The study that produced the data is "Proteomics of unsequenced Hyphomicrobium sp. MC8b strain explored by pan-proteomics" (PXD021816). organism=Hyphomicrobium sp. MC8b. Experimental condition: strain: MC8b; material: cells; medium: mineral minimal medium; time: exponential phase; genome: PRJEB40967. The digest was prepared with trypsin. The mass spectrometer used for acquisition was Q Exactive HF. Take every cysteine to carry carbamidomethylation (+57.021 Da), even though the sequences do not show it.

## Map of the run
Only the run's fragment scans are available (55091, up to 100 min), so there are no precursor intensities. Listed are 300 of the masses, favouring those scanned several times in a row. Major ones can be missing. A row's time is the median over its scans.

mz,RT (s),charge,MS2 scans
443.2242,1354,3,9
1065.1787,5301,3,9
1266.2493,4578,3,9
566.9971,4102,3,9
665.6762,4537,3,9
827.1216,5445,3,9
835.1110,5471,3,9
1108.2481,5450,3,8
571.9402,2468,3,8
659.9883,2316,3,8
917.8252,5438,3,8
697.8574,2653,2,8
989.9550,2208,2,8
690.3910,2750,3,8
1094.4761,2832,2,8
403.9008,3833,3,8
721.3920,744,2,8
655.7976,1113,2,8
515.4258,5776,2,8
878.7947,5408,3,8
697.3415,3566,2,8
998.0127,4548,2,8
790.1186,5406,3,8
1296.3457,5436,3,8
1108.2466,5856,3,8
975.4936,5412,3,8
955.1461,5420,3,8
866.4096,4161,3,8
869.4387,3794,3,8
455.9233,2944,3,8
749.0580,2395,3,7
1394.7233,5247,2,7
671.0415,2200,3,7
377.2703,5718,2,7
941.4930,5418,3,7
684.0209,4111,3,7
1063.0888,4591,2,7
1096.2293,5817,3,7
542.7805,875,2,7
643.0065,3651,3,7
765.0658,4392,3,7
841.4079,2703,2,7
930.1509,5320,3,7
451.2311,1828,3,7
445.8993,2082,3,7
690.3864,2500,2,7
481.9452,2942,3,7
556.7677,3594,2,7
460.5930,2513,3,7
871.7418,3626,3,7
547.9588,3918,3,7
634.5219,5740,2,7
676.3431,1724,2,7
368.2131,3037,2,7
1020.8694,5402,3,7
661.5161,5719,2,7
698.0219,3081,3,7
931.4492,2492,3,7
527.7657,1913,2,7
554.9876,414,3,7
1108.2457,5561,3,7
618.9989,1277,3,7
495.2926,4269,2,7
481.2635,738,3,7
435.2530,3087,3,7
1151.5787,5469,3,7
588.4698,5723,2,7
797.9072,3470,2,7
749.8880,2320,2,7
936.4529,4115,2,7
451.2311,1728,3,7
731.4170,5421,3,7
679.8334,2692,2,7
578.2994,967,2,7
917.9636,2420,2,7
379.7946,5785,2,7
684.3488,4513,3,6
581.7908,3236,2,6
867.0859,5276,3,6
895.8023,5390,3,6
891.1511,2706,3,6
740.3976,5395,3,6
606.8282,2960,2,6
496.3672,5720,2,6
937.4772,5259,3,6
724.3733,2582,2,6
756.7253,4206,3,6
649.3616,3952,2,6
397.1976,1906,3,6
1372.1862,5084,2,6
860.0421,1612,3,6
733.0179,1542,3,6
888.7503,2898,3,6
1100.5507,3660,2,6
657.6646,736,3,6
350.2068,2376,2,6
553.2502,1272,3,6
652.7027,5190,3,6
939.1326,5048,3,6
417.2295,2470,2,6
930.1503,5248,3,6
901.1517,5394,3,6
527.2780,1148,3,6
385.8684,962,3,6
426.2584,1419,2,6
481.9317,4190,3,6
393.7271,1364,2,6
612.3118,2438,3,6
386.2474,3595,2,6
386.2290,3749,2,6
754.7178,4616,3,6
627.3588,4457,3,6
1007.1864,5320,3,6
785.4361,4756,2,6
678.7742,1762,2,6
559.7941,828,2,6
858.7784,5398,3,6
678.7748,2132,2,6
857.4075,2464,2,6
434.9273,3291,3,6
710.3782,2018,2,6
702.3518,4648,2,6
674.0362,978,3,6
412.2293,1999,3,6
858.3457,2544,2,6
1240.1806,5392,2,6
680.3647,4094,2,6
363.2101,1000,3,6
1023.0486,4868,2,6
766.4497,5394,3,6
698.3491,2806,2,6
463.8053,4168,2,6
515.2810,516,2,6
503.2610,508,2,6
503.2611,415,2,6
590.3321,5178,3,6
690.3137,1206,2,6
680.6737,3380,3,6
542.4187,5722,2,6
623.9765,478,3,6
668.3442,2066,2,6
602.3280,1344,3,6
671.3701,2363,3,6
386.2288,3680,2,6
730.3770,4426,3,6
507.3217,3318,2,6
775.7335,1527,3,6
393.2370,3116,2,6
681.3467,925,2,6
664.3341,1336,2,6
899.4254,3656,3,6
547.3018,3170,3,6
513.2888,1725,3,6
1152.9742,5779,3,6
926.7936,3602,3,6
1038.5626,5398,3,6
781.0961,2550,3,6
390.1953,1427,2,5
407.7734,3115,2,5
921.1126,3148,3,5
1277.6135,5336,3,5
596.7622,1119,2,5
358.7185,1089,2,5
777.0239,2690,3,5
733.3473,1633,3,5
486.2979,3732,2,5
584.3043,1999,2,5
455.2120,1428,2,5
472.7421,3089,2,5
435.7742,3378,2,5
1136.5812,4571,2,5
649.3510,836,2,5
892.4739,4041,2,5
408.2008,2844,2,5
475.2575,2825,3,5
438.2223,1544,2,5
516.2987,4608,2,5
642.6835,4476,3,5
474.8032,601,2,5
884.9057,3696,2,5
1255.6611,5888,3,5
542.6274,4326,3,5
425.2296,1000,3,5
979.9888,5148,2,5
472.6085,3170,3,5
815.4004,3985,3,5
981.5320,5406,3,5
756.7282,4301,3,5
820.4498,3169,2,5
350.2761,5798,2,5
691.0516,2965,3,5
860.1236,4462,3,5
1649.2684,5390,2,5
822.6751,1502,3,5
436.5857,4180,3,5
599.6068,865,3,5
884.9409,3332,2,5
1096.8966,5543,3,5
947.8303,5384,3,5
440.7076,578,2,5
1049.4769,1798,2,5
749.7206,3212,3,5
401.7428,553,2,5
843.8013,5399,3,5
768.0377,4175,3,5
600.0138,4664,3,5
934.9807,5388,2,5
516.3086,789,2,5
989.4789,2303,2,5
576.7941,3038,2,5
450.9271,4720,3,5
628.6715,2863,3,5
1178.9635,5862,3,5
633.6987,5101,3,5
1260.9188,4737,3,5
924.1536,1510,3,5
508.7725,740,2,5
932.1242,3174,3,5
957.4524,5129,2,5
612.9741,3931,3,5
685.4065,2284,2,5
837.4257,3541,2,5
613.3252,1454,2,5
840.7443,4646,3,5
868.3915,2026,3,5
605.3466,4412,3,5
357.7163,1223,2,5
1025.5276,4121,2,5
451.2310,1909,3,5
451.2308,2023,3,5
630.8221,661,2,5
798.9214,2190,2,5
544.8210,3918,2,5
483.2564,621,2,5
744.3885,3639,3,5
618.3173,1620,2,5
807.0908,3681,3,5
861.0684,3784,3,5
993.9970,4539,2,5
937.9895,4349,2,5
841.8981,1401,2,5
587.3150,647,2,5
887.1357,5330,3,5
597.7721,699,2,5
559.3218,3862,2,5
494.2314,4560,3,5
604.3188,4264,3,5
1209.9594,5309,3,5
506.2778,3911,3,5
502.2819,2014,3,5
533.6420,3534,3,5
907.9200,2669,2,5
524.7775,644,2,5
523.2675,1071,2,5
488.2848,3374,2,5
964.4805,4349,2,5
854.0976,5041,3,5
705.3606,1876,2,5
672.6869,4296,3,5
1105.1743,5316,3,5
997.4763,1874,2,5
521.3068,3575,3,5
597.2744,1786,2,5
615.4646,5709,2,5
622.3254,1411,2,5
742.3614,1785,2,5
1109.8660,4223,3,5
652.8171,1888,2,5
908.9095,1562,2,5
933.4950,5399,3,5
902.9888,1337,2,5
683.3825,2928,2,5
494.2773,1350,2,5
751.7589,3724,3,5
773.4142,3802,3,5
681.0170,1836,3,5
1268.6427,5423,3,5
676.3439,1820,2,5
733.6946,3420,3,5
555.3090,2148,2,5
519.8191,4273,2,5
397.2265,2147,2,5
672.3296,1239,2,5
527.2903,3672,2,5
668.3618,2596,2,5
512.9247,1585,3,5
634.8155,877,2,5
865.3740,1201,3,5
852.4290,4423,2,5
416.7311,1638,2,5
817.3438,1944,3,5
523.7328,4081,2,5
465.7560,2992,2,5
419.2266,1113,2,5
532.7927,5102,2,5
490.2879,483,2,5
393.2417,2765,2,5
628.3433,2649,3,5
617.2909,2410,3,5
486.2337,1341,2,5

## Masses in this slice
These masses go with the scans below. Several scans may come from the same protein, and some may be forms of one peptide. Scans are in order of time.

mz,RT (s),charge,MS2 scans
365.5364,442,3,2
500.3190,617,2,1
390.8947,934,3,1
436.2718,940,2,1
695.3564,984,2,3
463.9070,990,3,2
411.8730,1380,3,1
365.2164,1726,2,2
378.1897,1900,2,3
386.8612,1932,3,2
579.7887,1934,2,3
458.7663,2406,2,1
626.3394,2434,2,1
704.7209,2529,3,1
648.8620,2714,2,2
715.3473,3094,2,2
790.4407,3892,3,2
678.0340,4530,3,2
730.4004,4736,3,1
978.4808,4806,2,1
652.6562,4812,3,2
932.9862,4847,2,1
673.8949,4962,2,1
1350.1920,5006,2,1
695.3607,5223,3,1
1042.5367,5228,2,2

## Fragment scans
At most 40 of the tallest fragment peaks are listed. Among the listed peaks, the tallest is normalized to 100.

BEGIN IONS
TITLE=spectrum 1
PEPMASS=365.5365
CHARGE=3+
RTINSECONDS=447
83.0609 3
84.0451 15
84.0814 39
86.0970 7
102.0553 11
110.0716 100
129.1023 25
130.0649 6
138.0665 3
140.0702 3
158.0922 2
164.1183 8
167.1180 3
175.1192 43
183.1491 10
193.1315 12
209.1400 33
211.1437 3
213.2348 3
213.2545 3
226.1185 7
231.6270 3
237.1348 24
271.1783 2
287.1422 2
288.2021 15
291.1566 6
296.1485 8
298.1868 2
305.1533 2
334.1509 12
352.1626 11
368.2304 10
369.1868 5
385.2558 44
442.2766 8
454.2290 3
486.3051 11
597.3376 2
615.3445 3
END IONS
Putative peptide: HVDKETPIR
Assignment confidence: high, 99%
Annotated peaks: y1 175.1192, y2 288.2021, y3 385.2558, y3++ 193.1315, y4 486.3051, y5 615.3445, b2 237.1348, b3 352.1626, b5++ 305.1533, y1-NH3 158.0922, y2-NH3 271.1783, y3-NH3 368.2304, y5-H2O 597.3376, b3-H2O 334.1509, b4-H2O++ 231.6270, b5-H2O++ 296.1485, a2 209.1400, int. PI-CO 183.1491, int. PI 211.1437, E-H2O immonium 84.0451, K-NH3 immonium 84.0814, L/I immonium 86.0970, E immonium 102.0553, H immonium 110.0716

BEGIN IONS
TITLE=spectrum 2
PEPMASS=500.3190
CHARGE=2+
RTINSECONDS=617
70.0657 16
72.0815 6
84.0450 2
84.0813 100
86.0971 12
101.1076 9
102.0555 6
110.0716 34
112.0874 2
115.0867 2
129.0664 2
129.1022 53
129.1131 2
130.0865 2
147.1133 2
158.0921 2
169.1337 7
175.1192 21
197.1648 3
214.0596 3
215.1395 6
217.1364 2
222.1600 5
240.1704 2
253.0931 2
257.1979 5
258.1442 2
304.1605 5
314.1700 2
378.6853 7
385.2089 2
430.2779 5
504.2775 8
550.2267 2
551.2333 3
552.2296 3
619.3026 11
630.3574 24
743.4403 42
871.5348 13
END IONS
Putative peptide: KKIEAALAR
Assignment confidence: high, 99%
Annotated peaks: y1 175.1192, y4 430.2779, y6 630.3574, y7 743.4403, y8 871.5348, b2 257.1979, y1-NH3 158.0921, b2-NH3 240.1704, a1 101.1076, int. IEA 314.1700, int. IEAA 385.2089, E-H2O immonium 84.0450, K-NH3 immonium 84.0813, L/I immonium 86.0971, E immonium 102.0555, R-NH3 immonium 112.0874, R immonium 129.1131

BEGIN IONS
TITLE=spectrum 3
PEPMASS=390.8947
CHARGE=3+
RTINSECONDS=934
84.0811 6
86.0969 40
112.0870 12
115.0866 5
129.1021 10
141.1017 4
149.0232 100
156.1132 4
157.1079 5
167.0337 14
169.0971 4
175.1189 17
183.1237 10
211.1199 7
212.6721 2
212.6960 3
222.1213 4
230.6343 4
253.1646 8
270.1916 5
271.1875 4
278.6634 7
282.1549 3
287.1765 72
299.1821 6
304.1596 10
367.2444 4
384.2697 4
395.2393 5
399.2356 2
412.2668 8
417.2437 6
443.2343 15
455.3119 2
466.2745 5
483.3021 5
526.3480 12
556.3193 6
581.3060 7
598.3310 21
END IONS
Putative peptide: RAALADIRER
Assignment confidence: high, 99%
Annotated peaks: y1 175.1189, y2 304.1596, y3++ 230.6343, y4++ 287.1765, b3 299.1821, b4 412.2668, b5 483.3021, b6 598.3310, y1-H2O 157.1079, y3-NH3 443.2343, y3-NH3++ 222.1213, y4-NH3 556.3193, y4-NH3++ 278.6634, b2-NH3 211.1199, b3-NH3 282.1549, b4-NH3 395.2393, b5-NH3 466.2745, b6-NH3 581.3060, a3 271.1875, a4 384.2697, int. IR 270.1916, int. IRE 399.2356, L/I immonium 86.0969, R-NH3 immonium 112.0870

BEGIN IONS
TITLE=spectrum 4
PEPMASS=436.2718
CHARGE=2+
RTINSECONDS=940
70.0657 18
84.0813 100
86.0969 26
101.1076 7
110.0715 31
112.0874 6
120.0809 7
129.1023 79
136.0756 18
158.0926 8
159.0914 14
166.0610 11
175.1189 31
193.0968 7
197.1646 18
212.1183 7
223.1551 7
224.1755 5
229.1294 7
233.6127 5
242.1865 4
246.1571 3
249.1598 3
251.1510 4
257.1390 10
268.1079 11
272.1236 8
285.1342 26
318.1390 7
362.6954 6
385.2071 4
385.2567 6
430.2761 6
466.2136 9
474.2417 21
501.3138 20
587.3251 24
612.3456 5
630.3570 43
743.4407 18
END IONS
Relative to scan 2, the neutral mass is about 128.09 Da lighter. Recurring here: that scan's y1, y4, y6 and y7.
Putative peptide: KIEAALAR
Assignment confidence: high, 99%
Annotated peaks: y1 175.1189, y2 246.1571, y4 430.2761, y5 501.3138, y6 630.3570, y7 743.4407, b2 242.1865, y1-NH3 158.0926, y2-NH3 229.1294, y6-H2O 612.3456, b2-H2O 224.1755, a1 101.1076, int. EAA 272.1236, int. IEAA 385.2071, K-NH3 immonium 84.0813, L/I immonium 86.0969, R-NH3 immonium 112.0874

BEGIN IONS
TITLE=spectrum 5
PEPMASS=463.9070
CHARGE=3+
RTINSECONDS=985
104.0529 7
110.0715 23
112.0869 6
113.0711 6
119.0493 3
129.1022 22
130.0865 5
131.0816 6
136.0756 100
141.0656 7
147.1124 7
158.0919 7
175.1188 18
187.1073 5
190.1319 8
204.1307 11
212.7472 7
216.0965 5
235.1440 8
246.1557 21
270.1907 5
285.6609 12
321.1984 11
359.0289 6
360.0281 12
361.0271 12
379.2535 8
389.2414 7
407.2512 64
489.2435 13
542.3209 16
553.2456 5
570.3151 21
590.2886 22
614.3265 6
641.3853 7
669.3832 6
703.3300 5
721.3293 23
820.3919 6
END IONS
Putative peptide: RLHYVMTNEAR
Assignment confidence: high, 99%
Annotated peaks: y1 175.1188, y2 246.1557, y4 489.2435, y5 590.2886, y6 721.3293, y7 820.3919, b2 270.1907, b3 407.2512, b3++ 204.1307, b4 570.3151, b4++ 285.6609, b5 669.3832, y1-NH3 158.0919, b3-H2O 389.2414, a3 379.2535, a4 542.3209, a5 641.3853, int. TN 216.0965, M immonium 104.0529, H immonium 110.0715, R-NH3 immonium 112.0869, Y immonium 136.0756

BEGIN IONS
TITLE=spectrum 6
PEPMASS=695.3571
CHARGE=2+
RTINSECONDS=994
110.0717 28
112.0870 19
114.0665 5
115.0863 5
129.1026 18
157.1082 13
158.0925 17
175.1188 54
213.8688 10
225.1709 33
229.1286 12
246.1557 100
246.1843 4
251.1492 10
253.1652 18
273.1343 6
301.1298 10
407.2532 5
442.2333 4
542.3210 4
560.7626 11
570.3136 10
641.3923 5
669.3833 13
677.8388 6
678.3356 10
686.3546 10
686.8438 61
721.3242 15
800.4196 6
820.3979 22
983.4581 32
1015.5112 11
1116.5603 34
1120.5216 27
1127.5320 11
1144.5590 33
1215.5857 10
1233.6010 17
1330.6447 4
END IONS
Same neutral mass as scan 5, in a different charge state and at about the same time. Recurring here: scan 5's b3, b4, b5, y1, y2, y6 and y7.
Putative peptide: RLHYVMTNEAR
Assignment confidence: high, 99%
Annotated peaks: y1 175.1188, y2 246.1557, y6 721.3242, y7 820.3979, y8 983.4581, y9 1120.5216, y9++ 560.7626, y10 1233.6010, b3 407.2532, b4 570.3136, b5 669.3833, b6 800.4196, b8 1015.5112, b9 1144.5590, b10 1215.5857, y1-H2O 157.1082, y1-NH3 158.0925, y2-NH3 229.1286, b2-NH3 253.1652, b7-H2O++ 442.2333, b9-NH3 1127.5320, a4 542.3210, a9 1116.5603, precursor-H2O++ 686.3546, precursor-NH3++ 686.8438, int. LH 251.1492, int. HY-CO 273.1343, int. HY 301.1298, H immonium 110.0717, R-NH3 immonium 112.0870

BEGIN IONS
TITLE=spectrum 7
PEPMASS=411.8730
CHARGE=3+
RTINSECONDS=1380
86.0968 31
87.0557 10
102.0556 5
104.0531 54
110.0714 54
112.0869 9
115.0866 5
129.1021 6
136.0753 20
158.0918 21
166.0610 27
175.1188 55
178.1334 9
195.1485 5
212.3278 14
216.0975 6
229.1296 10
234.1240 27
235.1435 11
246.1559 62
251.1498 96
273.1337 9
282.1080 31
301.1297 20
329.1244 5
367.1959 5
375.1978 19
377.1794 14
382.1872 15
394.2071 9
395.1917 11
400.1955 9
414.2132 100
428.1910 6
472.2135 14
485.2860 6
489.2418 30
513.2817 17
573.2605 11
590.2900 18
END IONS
Relative to scan 5, the neutral mass is about 156.10 Da lighter. Shared peaks include that scan's y1, y2, y4 and y5. Shifted by that mass: that scan's b3 to 251.1498 (b2 here), b4 to 414.2132 (b3 here), b5 to 513.2817 (b4 here).
Putative peptide: LHYVMTNEAR
Assignment confidence: high, 99%
Annotated peaks: y1 175.1188, y2 246.1559, y3 375.1978, y4 489.2418, y5 590.2900, b2 251.1498, b3 414.2132, b4 513.2817, y1-NH3 158.0918, y2-NH3 229.1296, y4-NH3 472.2135, y5-NH3 573.2605, a4 485.2860, int. TN 216.0975, int. HY-CO 273.1337, int. HY 301.1297, int. HYV 400.1955, L/I immonium 86.0968, N immonium 87.0557, E immonium 102.0556, M immonium 104.0531, H immonium 110.0714, R-NH3 immonium 112.0869, Y immonium 136.0753

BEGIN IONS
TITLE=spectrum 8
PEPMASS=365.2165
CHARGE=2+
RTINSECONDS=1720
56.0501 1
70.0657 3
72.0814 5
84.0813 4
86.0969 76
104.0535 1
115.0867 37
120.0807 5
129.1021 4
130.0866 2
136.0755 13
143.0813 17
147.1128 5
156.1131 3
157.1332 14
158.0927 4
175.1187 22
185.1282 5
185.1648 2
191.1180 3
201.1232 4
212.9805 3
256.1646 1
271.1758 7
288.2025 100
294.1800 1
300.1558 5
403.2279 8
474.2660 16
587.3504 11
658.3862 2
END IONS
Putative peptide: AALADIR
Assignment confidence: high, 99%
Annotated peaks: y1 175.1187, y2 288.2025, y3 403.2279, y4 474.2660, y5 587.3504, y5++ 294.1800, y6 658.3862, b2 143.0813, b3 256.1646, y1-NH3 158.0927, y2-NH3 271.1758, a2 115.0867, int. AL-CO 157.1332, int. AL 185.1282, int. LAD 300.1558, L/I immonium 86.0969

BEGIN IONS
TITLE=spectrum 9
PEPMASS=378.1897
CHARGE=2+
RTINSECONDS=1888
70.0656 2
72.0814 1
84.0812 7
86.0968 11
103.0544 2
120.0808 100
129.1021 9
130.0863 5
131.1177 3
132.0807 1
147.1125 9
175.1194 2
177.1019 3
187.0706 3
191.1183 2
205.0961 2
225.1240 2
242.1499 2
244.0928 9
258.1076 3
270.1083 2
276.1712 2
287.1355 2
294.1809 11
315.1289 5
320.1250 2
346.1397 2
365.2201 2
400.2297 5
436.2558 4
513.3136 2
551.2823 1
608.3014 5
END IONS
Putative peptide: FGDAAFK
Assignment confidence: high, 99%
Annotated peaks: y1 147.1125, y2 294.1809, y3 365.2201, y4 436.2558, y5 551.2823, y6 608.3014, b2 205.0961, b3 320.1250, y1-H2O 129.1021, y1-NH3 130.0863, y2-H2O 276.1712, a2 177.1019, int. DA 187.0706, int. GDA 244.0928, int. DAA 258.1076, int. GDAA 315.1289, K-NH3 immonium 84.0812, F immonium 120.0808

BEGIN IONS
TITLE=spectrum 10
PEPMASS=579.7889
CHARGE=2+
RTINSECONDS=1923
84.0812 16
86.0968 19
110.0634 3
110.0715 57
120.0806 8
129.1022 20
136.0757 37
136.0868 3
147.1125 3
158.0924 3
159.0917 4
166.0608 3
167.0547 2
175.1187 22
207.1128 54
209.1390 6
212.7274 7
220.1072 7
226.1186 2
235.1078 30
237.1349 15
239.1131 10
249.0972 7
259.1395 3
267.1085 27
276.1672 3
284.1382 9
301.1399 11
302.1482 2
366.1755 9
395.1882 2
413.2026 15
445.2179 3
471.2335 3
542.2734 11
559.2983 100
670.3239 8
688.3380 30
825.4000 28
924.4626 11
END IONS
Putative peptide: AYVHEPWTR
Assignment confidence: high, 99%
Annotated peaks: y1 175.1187, y2 276.1672, y4 559.2983, y5 688.3380, y6 825.4000, y6++ 413.2026, y7 924.4626, b2 235.1078, b4 471.2335, y1-NH3 158.0924, y2-NH3 259.1395, y3-NH3 445.2179, y4-NH3 542.2734, y5-H2O 670.3239, a2 207.1128, int. VH-CO 209.1390, int. VH 237.1349, int. HE-CO 239.1131, int. HE-H2O 249.0972, int. HE 267.1085, int. PW 284.1382, int. VHE 366.1755, H immonium 110.0715, Y immonium 136.0757, W immonium 159.0917

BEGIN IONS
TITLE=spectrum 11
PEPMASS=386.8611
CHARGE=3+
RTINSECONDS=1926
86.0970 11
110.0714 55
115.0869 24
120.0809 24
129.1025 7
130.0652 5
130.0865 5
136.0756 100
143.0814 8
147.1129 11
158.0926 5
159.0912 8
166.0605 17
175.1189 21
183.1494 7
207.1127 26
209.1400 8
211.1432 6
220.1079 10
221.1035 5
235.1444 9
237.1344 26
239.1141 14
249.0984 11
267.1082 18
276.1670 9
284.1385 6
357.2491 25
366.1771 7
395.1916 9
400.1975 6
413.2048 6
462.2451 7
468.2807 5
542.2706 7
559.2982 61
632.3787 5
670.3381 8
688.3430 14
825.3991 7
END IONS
Same neutral mass as scan 10, at another charge and at about the same time. Recurring here: that scan's y1, y2, y4, y5, y6 and y6++.
Putative peptide: AYVHEPWTR
Assignment confidence: high, 99%
Annotated peaks: y1 175.1189, y2 276.1670, y3 462.2451, y4 559.2982, y5 688.3430, y6 825.3991, y6++ 413.2048, y1-NH3 158.0926, y4-NH3 542.2706, a2 207.1127, int. VH-CO 209.1400, int. VH 237.1344, int. HE-CO 239.1141, int. HE-H2O 249.0984, int. HE 267.1082, int. PW 284.1385, int. VHE 366.1771, int. YVH 400.1975, H immonium 110.0714, Y immonium 136.0756, W immonium 159.0912

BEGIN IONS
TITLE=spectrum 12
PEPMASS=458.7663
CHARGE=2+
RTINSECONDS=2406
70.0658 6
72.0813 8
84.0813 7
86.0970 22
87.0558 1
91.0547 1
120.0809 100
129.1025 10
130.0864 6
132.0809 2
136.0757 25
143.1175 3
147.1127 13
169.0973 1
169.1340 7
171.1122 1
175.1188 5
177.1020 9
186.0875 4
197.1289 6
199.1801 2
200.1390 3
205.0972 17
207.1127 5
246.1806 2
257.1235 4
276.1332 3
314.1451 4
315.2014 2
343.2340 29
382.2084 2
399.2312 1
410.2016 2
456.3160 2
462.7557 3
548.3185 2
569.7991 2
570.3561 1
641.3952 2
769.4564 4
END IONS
Putative peptide: FGAANLPVK
Assignment confidence: high, 99%
Annotated peaks: y1 147.1127, y2 246.1806, y3 343.2340, y4 456.3160, y5 570.3561, y6 641.3952, y8 769.4564, b2 205.0972, b3 276.1332, y1-H2O 129.1025, y1-NH3 130.0864, a2 177.1020, int. PV-CO 169.1340, int. AN 186.0875, int. PV 197.1289, int. AAN 257.1235, int. GAAN 314.1451, P immonium 70.0658, V immonium 72.0813, K-NH3 immonium 84.0813, L/I immonium 86.0970, N immonium 87.0558, F immonium 120.0809

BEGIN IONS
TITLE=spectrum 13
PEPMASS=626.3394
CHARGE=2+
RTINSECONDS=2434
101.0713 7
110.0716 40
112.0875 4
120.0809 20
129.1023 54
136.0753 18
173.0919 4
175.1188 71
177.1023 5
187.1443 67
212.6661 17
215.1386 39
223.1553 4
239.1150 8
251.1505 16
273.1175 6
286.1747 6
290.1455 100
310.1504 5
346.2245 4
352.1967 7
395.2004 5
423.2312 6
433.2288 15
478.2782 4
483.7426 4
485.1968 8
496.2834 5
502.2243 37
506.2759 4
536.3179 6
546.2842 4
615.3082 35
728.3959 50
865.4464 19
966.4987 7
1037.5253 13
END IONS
Putative peptide: TLATHLLPDDR
Assignment confidence: high, 99%
Annotated peaks: y1 175.1188, y2 290.1455, y4 502.2243, y5 615.3082, y6 728.3959, y7 865.4464, y7++ 433.2288, y8 966.4987, y9 1037.5253, b2 215.1386, b3 286.1747, y2-NH3 273.1175, y4-NH3 485.1968, b5-H2O 506.2759, a2 187.1443, int. AT 173.0919, int. HL-CO 223.1553, int. TH 239.1150, int. HL 251.1505, int. ATH 310.1504, int. THL 352.1967, int. LATH 423.2312, H immonium 110.0716, R-NH3 immonium 112.0875

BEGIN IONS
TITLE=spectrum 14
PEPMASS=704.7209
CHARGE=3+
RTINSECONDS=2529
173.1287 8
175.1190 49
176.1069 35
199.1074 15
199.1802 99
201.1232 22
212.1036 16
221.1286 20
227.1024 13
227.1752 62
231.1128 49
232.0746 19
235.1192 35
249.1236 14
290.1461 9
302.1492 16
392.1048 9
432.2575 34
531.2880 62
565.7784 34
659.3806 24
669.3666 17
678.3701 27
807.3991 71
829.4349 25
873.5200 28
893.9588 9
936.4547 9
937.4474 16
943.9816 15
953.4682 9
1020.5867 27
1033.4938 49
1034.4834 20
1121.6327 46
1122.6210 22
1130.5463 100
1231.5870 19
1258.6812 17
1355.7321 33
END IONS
Putative peptide: LIVEGSASPHTFTLKPSTAR
Assignment confidence: high, 99%
Annotated peaks: y1 175.1190, y5 531.2880, y6 659.3806, y8 873.5200, y9 1020.5867, y10 1121.6327, y11 1258.6812, y12 1355.7321, y12++ 678.3701, y16++ 829.4349, y17++ 893.9588, b2 227.1752, y12-H2O++ 669.3666, a2 199.1802, int. TF-CO 221.1286, int. TF-H2O 231.1128, int. PH 235.1192, int. TF 249.1236

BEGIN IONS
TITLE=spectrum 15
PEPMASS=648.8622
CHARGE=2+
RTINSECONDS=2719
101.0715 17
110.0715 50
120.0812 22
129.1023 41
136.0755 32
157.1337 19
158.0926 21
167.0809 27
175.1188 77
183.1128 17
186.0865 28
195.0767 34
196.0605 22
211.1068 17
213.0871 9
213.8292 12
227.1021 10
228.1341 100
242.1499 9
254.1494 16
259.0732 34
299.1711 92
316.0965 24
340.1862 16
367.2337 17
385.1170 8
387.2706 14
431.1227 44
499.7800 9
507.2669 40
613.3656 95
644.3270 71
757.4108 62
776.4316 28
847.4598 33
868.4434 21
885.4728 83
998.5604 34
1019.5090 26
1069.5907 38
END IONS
Putative peptide: INALQLHNAFR
Assignment confidence: high, 99%
Annotated peaks: y1 175.1188, y4 507.2669, y5 644.3270, y6 757.4108, y7 885.4728, y8 998.5604, y8++ 499.7800, y9 1069.5907, b2 228.1341, b3 299.1711, y1-NH3 158.0926, y7-NH3 868.4434, b2-NH3 211.1068, int. NA 186.0865, int. LQ 242.1499, Q immonium 101.0715, H immonium 110.0715, F immonium 120.0812

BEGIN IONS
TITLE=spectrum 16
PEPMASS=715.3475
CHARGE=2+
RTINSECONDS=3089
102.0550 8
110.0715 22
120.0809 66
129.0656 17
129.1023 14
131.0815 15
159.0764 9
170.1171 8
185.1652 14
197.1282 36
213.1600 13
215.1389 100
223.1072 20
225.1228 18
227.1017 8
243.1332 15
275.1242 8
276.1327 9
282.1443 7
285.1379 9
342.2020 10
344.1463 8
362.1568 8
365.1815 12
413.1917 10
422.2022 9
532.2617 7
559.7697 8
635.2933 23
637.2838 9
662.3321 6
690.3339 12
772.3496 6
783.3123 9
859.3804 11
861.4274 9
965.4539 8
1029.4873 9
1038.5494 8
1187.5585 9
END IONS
Putative peptide: EIGTGISHHFGAFG
Assignment confidence: fairly high, 90%
Annotated peaks: y2 223.1072, y6 635.2933, y7 772.3496, y8 859.3804, y10 1029.4873, y12 1187.5585, b2 243.1332, y3-H2O 276.1327, b2-H2O 225.1228, b3-H2O 282.1443, b11-H2O++ 559.7697, a1 102.0550, a2 215.1389, int. GA 129.0656, int. GT-CO 131.0815, int. GT 159.0764, int. HH 275.1242, int. SHH-H2O 344.1463, int. SHH 362.1568, int. HFGA 413.1917, H immonium 110.0715, F immonium 120.0809

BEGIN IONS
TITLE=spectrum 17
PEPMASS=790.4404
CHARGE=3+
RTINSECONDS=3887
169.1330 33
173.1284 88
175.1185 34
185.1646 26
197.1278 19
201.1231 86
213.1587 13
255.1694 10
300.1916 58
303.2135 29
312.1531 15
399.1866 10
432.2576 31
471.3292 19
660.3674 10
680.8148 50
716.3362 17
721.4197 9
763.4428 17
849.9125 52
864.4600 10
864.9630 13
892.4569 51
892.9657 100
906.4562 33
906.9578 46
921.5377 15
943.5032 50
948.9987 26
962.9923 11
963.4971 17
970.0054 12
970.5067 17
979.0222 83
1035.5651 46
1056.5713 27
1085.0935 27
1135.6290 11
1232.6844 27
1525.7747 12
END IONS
Putative peptide: SIVIATGSDVTRLPGIEIDEKR
Assignment confidence: high, 99%
Annotated peaks: y1 175.1185, y2 303.2135, y3 432.2576, y5 660.3674, y9 1056.5713, y13++ 763.4428, y15++ 864.4600, y16++ 892.9657, y18++ 979.0222, y19++ 1035.5651, y20++ 1085.0935, b2 201.1231, b3 300.1916, b10 943.5032, y18-H2O++ 970.0054, y18-NH3++ 970.5067, a2 173.1284, int. IV-CO 185.1646, int. IV 213.1587, y15++ M+1 864.9630

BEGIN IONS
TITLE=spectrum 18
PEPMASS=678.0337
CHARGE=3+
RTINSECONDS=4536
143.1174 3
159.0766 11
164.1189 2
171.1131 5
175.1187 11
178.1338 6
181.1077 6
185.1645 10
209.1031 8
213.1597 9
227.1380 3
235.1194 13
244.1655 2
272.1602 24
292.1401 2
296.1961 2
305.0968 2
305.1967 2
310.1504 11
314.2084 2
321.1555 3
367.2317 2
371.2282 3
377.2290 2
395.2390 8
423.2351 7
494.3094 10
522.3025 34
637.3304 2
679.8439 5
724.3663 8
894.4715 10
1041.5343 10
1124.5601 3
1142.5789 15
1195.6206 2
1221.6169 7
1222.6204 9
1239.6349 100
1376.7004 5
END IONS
Putative peptide: TGIVLTAHPTFGLSDALYR
Assignment confidence: high, 99%
Annotated peaks: y1 175.1187, y4 522.3025, y5 637.3304, y6 724.3663, y8 894.4715, y9 1041.5343, y10 1142.5789, y11 1239.6349, y12 1376.7004, b2 159.0766, b3 272.1602, b4 371.2282, y2-NH3 321.1555, y11-H2O 1221.6169, y12-H2O++ 679.8439, a3 244.1655, int. GI-CO 143.1174, int. GI 171.1131, int. AH-CO 181.1077, int. IV-CO 185.1645, int. AH 209.1031, int. IV 213.1597, int. HP 235.1194, int. TAH-H2O 292.1401, int. VLT-H2O 296.1961, int. TAH 310.1504, int. VLT 314.2084, int. LTAH 423.2351, y11-H2O M+1 1222.6204

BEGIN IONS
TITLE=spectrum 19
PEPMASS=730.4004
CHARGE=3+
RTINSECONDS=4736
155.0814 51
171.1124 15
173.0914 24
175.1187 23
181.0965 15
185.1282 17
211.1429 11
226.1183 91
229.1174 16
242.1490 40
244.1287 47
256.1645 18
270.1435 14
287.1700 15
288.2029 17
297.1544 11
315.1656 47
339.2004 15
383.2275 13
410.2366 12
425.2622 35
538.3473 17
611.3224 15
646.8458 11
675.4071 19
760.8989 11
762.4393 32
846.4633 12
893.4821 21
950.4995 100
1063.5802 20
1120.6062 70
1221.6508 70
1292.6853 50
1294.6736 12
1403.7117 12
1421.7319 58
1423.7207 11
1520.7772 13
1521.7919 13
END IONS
Putative peptide: ATAALAGLVEATGLGMSHIHLR
Assignment confidence: high, 99%
Annotated peaks: y1 175.1187, y2 288.2029, y3 425.2622, y4 538.3473, y5 675.4071, y6 762.4393, y7 893.4821, y8 950.4995, y9 1063.5802, y10 1120.6062, y11 1221.6508, y11++ 611.3224, y12 1292.6853, y12++ 646.8458, y13 1421.7319, y14 1520.7772, y14++ 760.8989, b2 173.0914, b3 244.1287, b4 315.1656, y13-H2O 1403.7117, b2-H2O 155.0814, b3-H2O 226.1183, b4-H2O 297.1544, b5-H2O 410.2366, a4 287.1700, int. GL 171.1124, int. AL 185.1282, int. VE 229.1174, int. LAG 242.1490, int. AAL 256.1645, y14 M+1 1521.7919

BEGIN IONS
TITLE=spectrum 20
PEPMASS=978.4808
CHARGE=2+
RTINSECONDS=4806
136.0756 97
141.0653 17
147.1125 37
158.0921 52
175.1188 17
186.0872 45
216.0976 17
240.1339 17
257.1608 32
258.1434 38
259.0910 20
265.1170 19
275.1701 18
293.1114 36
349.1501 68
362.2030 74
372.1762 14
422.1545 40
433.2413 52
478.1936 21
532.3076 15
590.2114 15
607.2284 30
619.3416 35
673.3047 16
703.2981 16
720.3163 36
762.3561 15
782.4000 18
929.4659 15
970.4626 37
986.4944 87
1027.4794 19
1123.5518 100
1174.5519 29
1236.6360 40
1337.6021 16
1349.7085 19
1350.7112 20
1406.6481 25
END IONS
Putative peptide: NAYEELLHGFYSVASQK
Assignment confidence: high, 99%
Annotated peaks: y1 147.1125, y2 275.1701, y3 362.2030, y4 433.2413, y5 532.3076, y6 619.3416, y7 782.4000, y8 929.4659, y9 986.4944, y10 1123.5518, y11 1236.6360, y12 1349.7085, b2 186.0872, b3 349.1501, b4 478.1936, b5 607.2284, b6 720.3163, b8 970.4626, b9 1027.4794, b10 1174.5519, b11 1337.6021, b13++ 762.3561, y2-H2O 257.1608, y2-NH3 258.1434, b5-NH3 590.2114, b6-NH3 703.2981, b12-H2O 1406.6481, a2 158.0921, int. SQ 216.0976, int. EE 259.0910, int. YE-CO 265.1170, int. YE 293.1114, int. EEL 372.1762, int. YEE 422.1545, Y immonium 136.0756, y12 M+1 1350.7112

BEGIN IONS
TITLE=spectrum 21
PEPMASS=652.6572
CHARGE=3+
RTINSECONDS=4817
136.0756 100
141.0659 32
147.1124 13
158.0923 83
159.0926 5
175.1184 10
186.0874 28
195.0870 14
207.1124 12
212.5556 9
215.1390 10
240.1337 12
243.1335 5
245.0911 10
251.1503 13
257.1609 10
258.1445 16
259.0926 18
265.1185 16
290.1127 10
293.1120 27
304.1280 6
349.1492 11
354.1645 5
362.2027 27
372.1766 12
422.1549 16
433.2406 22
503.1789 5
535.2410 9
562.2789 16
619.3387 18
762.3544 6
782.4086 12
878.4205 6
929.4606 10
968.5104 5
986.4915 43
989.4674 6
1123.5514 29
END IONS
Same neutral mass as scan 20, in a different charge state and at about the same time. Shared peaks include that scan's b13++, y1, y3, y4, y6, y7, y9 and y10.
Putative peptide: NAYEELLHGFYSVASQK
Assignment confidence: high, 99%
Annotated peaks: y1 147.1124, y3 362.2027, y4 433.2406, y6 619.3387, y7 782.4086, y9 986.4915, y10 1123.5514, y10++ 562.2789, b2 186.0874, b3 349.1492, b13++ 762.3544, y2-H2O 257.1609, y2-NH3 258.1445, a2 158.0923, int. HG 195.0870, int. EL-CO 215.1390, int. EL 243.1335, int. LH 251.1503, int. EE 259.0926, int. YE-CO 265.1185, int. YE 293.1120, int. EEL-H2O 354.1645, int. EEL 372.1766, int. YEE 422.1549, int. YEEL 535.2410, Y immonium 136.0756

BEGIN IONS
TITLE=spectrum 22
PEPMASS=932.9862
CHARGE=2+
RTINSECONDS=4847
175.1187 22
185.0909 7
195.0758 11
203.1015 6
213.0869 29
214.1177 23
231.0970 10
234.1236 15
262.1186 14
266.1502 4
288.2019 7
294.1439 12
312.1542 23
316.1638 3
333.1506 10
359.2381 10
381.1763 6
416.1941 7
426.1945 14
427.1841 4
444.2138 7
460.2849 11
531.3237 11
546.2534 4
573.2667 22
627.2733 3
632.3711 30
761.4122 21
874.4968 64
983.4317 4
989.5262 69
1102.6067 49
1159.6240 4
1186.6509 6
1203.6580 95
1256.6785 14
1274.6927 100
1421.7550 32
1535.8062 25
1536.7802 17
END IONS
Putative peptide: ETVNFATLDLETATAIR
Assignment confidence: high, 99%
Annotated peaks: y1 175.1187, y2 288.2019, y3 359.2381, y4 460.2849, y5 531.3237, y6 632.3711, y7 761.4122, y8 874.4968, y9 989.5262, y10 1102.6067, y11 1203.6580, y12 1274.6927, y13 1421.7550, y14 1535.8062, b2 231.0970, y12-H2O 1256.6785, b2-H2O 213.0869, b3-H2O 312.1542, b4-H2O 426.1945, b4-NH3 427.1841, b5-H2O 573.2667, a2 203.1015, int. VN 214.1177, int. NF-CO 234.1236, int. NF 262.1186

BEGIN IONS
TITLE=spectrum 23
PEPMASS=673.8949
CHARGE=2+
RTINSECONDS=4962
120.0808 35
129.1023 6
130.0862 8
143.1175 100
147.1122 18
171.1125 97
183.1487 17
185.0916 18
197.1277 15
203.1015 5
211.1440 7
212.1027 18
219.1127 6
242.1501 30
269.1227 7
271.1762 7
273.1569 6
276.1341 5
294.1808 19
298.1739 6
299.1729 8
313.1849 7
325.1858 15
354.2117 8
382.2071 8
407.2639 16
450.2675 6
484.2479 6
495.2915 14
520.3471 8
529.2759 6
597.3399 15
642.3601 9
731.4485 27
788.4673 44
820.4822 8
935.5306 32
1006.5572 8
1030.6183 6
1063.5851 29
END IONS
Putative peptide: AVLGAFGPNLLFK
Assignment confidence: high, 99%
Annotated peaks: y1 147.1122, y2 294.1808, y3 407.2639, y4 520.3471, y6 731.4485, y7 788.4673, y8 935.5306, y9 1006.5572, y10 1063.5851, b2 171.1125, y1-H2O 129.1023, y1-NH3 130.0862, a2 143.1175, int. PN 212.1027, int. AF 219.1127, int. LGA 242.1501, int. GPN 269.1227, int. GAF 276.1341, int. PNL 325.1858, int. GPNL 382.2071, F immonium 120.0808

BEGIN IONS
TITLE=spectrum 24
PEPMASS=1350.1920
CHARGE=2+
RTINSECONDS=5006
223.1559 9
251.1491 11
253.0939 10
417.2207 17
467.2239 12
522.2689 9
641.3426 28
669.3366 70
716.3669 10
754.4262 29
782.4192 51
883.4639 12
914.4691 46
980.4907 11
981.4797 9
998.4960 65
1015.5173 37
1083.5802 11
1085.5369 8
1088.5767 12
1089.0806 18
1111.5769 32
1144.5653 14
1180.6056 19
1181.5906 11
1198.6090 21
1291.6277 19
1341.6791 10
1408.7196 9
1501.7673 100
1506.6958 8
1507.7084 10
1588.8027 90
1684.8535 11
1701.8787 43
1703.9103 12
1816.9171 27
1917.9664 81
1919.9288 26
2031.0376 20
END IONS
Putative peptide: LFGVDHITDISPLFETPSGLE[Methyl]NGAR
Assignment confidence: very low, 25%
Annotated peaks: y4 417.2207, y9 914.4691, y10 1015.5173, y11 1144.5653, y12 1291.6277, y14 1501.7673, y15 1588.8027, y16 1701.8787, y17 1816.9171, y18 1917.9664, y19 2031.0376, b6 669.3366, b7 782.4192, b8 883.4639, b9 998.4960, b10 1111.5769, b11 1198.6090, b15 1684.8535, b9-H2O 980.4907, b11-H2O 1180.6056, a6 641.3426, a7 754.4262, a10 1083.5802, precursor-NH3++ 1341.6791, int. HI-CO 223.1559, int. HI 251.1491, int. DH 253.0939, int. DHIT 467.2239

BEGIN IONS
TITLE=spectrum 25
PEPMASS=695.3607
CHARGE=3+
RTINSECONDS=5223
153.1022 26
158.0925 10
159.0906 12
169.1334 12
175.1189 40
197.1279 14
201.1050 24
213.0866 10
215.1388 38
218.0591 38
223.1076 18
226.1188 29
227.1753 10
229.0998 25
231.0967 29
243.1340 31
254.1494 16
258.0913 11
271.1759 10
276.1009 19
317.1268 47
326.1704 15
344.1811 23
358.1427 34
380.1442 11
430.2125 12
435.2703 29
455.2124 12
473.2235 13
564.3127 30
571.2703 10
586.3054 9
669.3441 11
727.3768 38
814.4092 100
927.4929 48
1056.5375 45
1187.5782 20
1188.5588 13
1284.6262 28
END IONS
Putative peptide: LETEILTPMEISYE[Methyl]FVR
Assignment confidence: low, 60%
Annotated peaks: y1 175.1189, y4 564.3127, y5 727.3768, y6 814.4092, y7 927.4929, y8 1056.5375, y9 1187.5782, y10 1284.6262, b2 243.1340, b3 344.1811, b4 473.2235, b5 586.3054, y1-NH3 158.0925, b3-H2O 326.1704, b4-H2O 455.2124, a2 215.1388, int. PM-CO 201.1050, int. ET-H2O 213.0866, int. IL 227.1753, int. PM 229.0998, int. ET 231.0967, int. PME 358.1427

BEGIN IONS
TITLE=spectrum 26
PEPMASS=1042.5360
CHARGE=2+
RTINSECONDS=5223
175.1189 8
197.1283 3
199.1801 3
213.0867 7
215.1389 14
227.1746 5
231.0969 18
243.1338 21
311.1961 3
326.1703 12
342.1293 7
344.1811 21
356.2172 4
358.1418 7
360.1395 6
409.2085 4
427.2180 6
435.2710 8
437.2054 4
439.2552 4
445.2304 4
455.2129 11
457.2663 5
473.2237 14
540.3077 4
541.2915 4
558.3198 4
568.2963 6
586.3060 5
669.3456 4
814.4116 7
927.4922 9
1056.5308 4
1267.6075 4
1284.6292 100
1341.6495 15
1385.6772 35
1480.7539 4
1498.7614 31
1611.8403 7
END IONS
Putative peptide: LETEILTPMEISYE[Methyl]FVR
Assignment confidence: medium, 70%
Other candidates: LETEILTPMEISYEFVR[Methyl], very low, 5%
Annotated peaks for the first candidate: y1 175.1189, y6 814.4116, y7 927.4922, y8 1056.5308, y10 1284.6292, y11 1385.6772, y12 1498.7614, y13 1611.8403, b2 243.1338, b3 344.1811, b4 473.2237, b5 586.3060, y10-NH3 1267.6075, y12-H2O 1480.7539, b3-H2O 326.1703, b4-H2O 455.2129, b5-H2O 568.2963, a2 215.1389, a4 445.2304, int. IL-CO 199.1801, int. ET-H2O 213.0867, int. IL 227.1746, int. ET 231.0969, int. ETE-H2O 342.1293, int. EIL 356.2172, int. PME 358.1418, int. ETE 360.1395, int. TEIL 457.2663

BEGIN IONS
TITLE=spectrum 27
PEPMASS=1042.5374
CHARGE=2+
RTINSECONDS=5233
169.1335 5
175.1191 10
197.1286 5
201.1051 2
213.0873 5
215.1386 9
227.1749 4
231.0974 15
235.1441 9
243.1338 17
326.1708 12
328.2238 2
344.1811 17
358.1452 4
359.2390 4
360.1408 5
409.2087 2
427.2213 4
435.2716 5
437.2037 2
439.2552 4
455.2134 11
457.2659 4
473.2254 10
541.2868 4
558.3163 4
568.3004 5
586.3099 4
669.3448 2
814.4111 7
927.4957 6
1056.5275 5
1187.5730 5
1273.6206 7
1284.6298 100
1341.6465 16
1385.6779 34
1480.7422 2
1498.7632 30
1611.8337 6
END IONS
Putative peptide: LETEILTPMEISYE[Methyl]FVR
Assignment confidence: very low, 30%
Annotated peaks: y1 175.1191, y6 814.4111, y7 927.4957, y8 1056.5275, y9 1187.5730, y10 1284.6298, y11 1385.6779, y12 1498.7632, y13 1611.8337, b2 243.1338, b3 344.1811, b4 473.2254, b5 586.3099, y12-H2O 1480.7422, b3-H2O 326.1708, b4-H2O 455.2134, b5-H2O 568.3004, a2 215.1386, a5 558.3163, int. ET-H2O 213.0873, int. IL 227.1749, int. ET 231.0974, int. ILT 328.2238, int. PME 358.1452, int. ETE 360.1408, int. TEIL 457.2659

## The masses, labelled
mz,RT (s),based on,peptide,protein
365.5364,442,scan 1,HVDKETPIR,Phosphoenolpyruvate carboxylase (A0A1I7NRU6)
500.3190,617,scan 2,KKIEAALAR,BON domain-containing protein (N0AYX8)
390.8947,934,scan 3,RAALADIRER,a variant or close relative of Phosphoenolpyruvate carboxylase (A0A1I7NRU6)
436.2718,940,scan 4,KIEAALAR,BON domain-containing protein (N0AYX8)
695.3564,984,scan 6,RLHYVMTNEAR,Phosphoenolpyruvate carboxylase (A0A1I7NRU6)
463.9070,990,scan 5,RLHYVMTNEAR,Phosphoenolpyruvate carboxylase (A0A1I7NRU6)
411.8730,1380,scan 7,LHYVMTNEAR,Phosphoenolpyruvate carboxylase (A0A1I7NRU6)
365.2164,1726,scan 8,AALADIR,a variant or close relative of Phosphoenolpyruvate carboxylase (A0A1I7NRU6)
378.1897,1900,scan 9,FGDAAFK,Phosphoenolpyruvate carboxylase (A0A1I7NRU6)
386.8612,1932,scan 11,AYVHEPWTR,Phosphoenolpyruvate carboxylase (A0A1I7NRU6)
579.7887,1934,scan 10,AYVHEPWTR,Phosphoenolpyruvate carboxylase (A0A1I7NRU6)
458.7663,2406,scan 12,FGAANLPVK,Phosphoenolpyruvate carboxylase (A0A1I7NRU6)
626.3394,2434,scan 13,TLATHLLPDDR,Phosphoenolpyruvate carboxylase (A0A1I7NRU6)
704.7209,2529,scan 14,LIVEGSASPHTFTLKPSTAR,High-affinity zinc uptake system protein ZnuA (A0A1I7MVF3)
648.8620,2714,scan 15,INALQLHNAFR,Phosphoenolpyruvate carboxylase (A0A1I7NRU6)
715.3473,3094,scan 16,EIGTGISHHFGAFG,Phosphoenolpyruvate carboxylase (A0A1I7NRU6)
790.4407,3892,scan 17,SIVIATGSDVTRLPGIEIDEKR,-
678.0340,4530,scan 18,TGIVLTAHPTFGLSDALYR,Phosphoenolpyruvate carboxylase (A0A1I7NRU6)
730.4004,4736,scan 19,ATAALAGLVEATGLGMSHIHLR,Phosphoenolpyruvate carboxylase (A0A1I7NRU6)
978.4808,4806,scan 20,NAYEELLHGFYSVASQK,Phosphoenolpyruvate carboxylase (A0A1I7NRU6)
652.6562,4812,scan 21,NAYEELLHGFYSVASQK,Phosphoenolpyruvate carboxylase (A0A1I7NRU6)
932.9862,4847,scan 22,ETVNFATLDLETATAIR,Phosphoenolpyruvate carboxylase (A0A1I7NRU6)
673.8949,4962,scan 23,AVLGAFGPNLLFK,Phosphoenolpyruvate carboxylase (A0A1I7NRU6)
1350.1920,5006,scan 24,LFGVDHITDISPLFETPSGLE[Methyl]NGAR (only a guess),"a variant or close relative of Phosphoenolpyruvate carboxylase (A0A1I7NRU6), if the peptide is right"
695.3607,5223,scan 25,LETEILTPMEISYE[Methyl]FVR (uncertain),"Phosphoenolpyruvate carboxylase (A0A1I7NRU6), if the peptide is right"
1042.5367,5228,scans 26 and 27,LETEILTPMEISYE[Methyl]FVR (uncertain),"Phosphoenolpyruvate carboxylase (A0A1I7NRU6), if the peptide is right"

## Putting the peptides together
- Scans 1, 3, 5, 6, 7, 8, 9, 10, 11, 12, 13, 15, 16, 18, 19, 20, 21, 22 and 23: 16 peptides of Phosphoenolpyruvate carboxylase (SAMN04488557_3110, A0A1I7NRU6, Hyphomicrobium facile) or of its close relatives. Scans 24, 25, 26 and 27 may belong here too.
- Scans 2 and 4: 2 peptides of BON domain-containing protein (HYPDE_23263, N0AYX8, Hyphomicrobium denitrificans). These scans cover residues 151-159 of its 213 residues.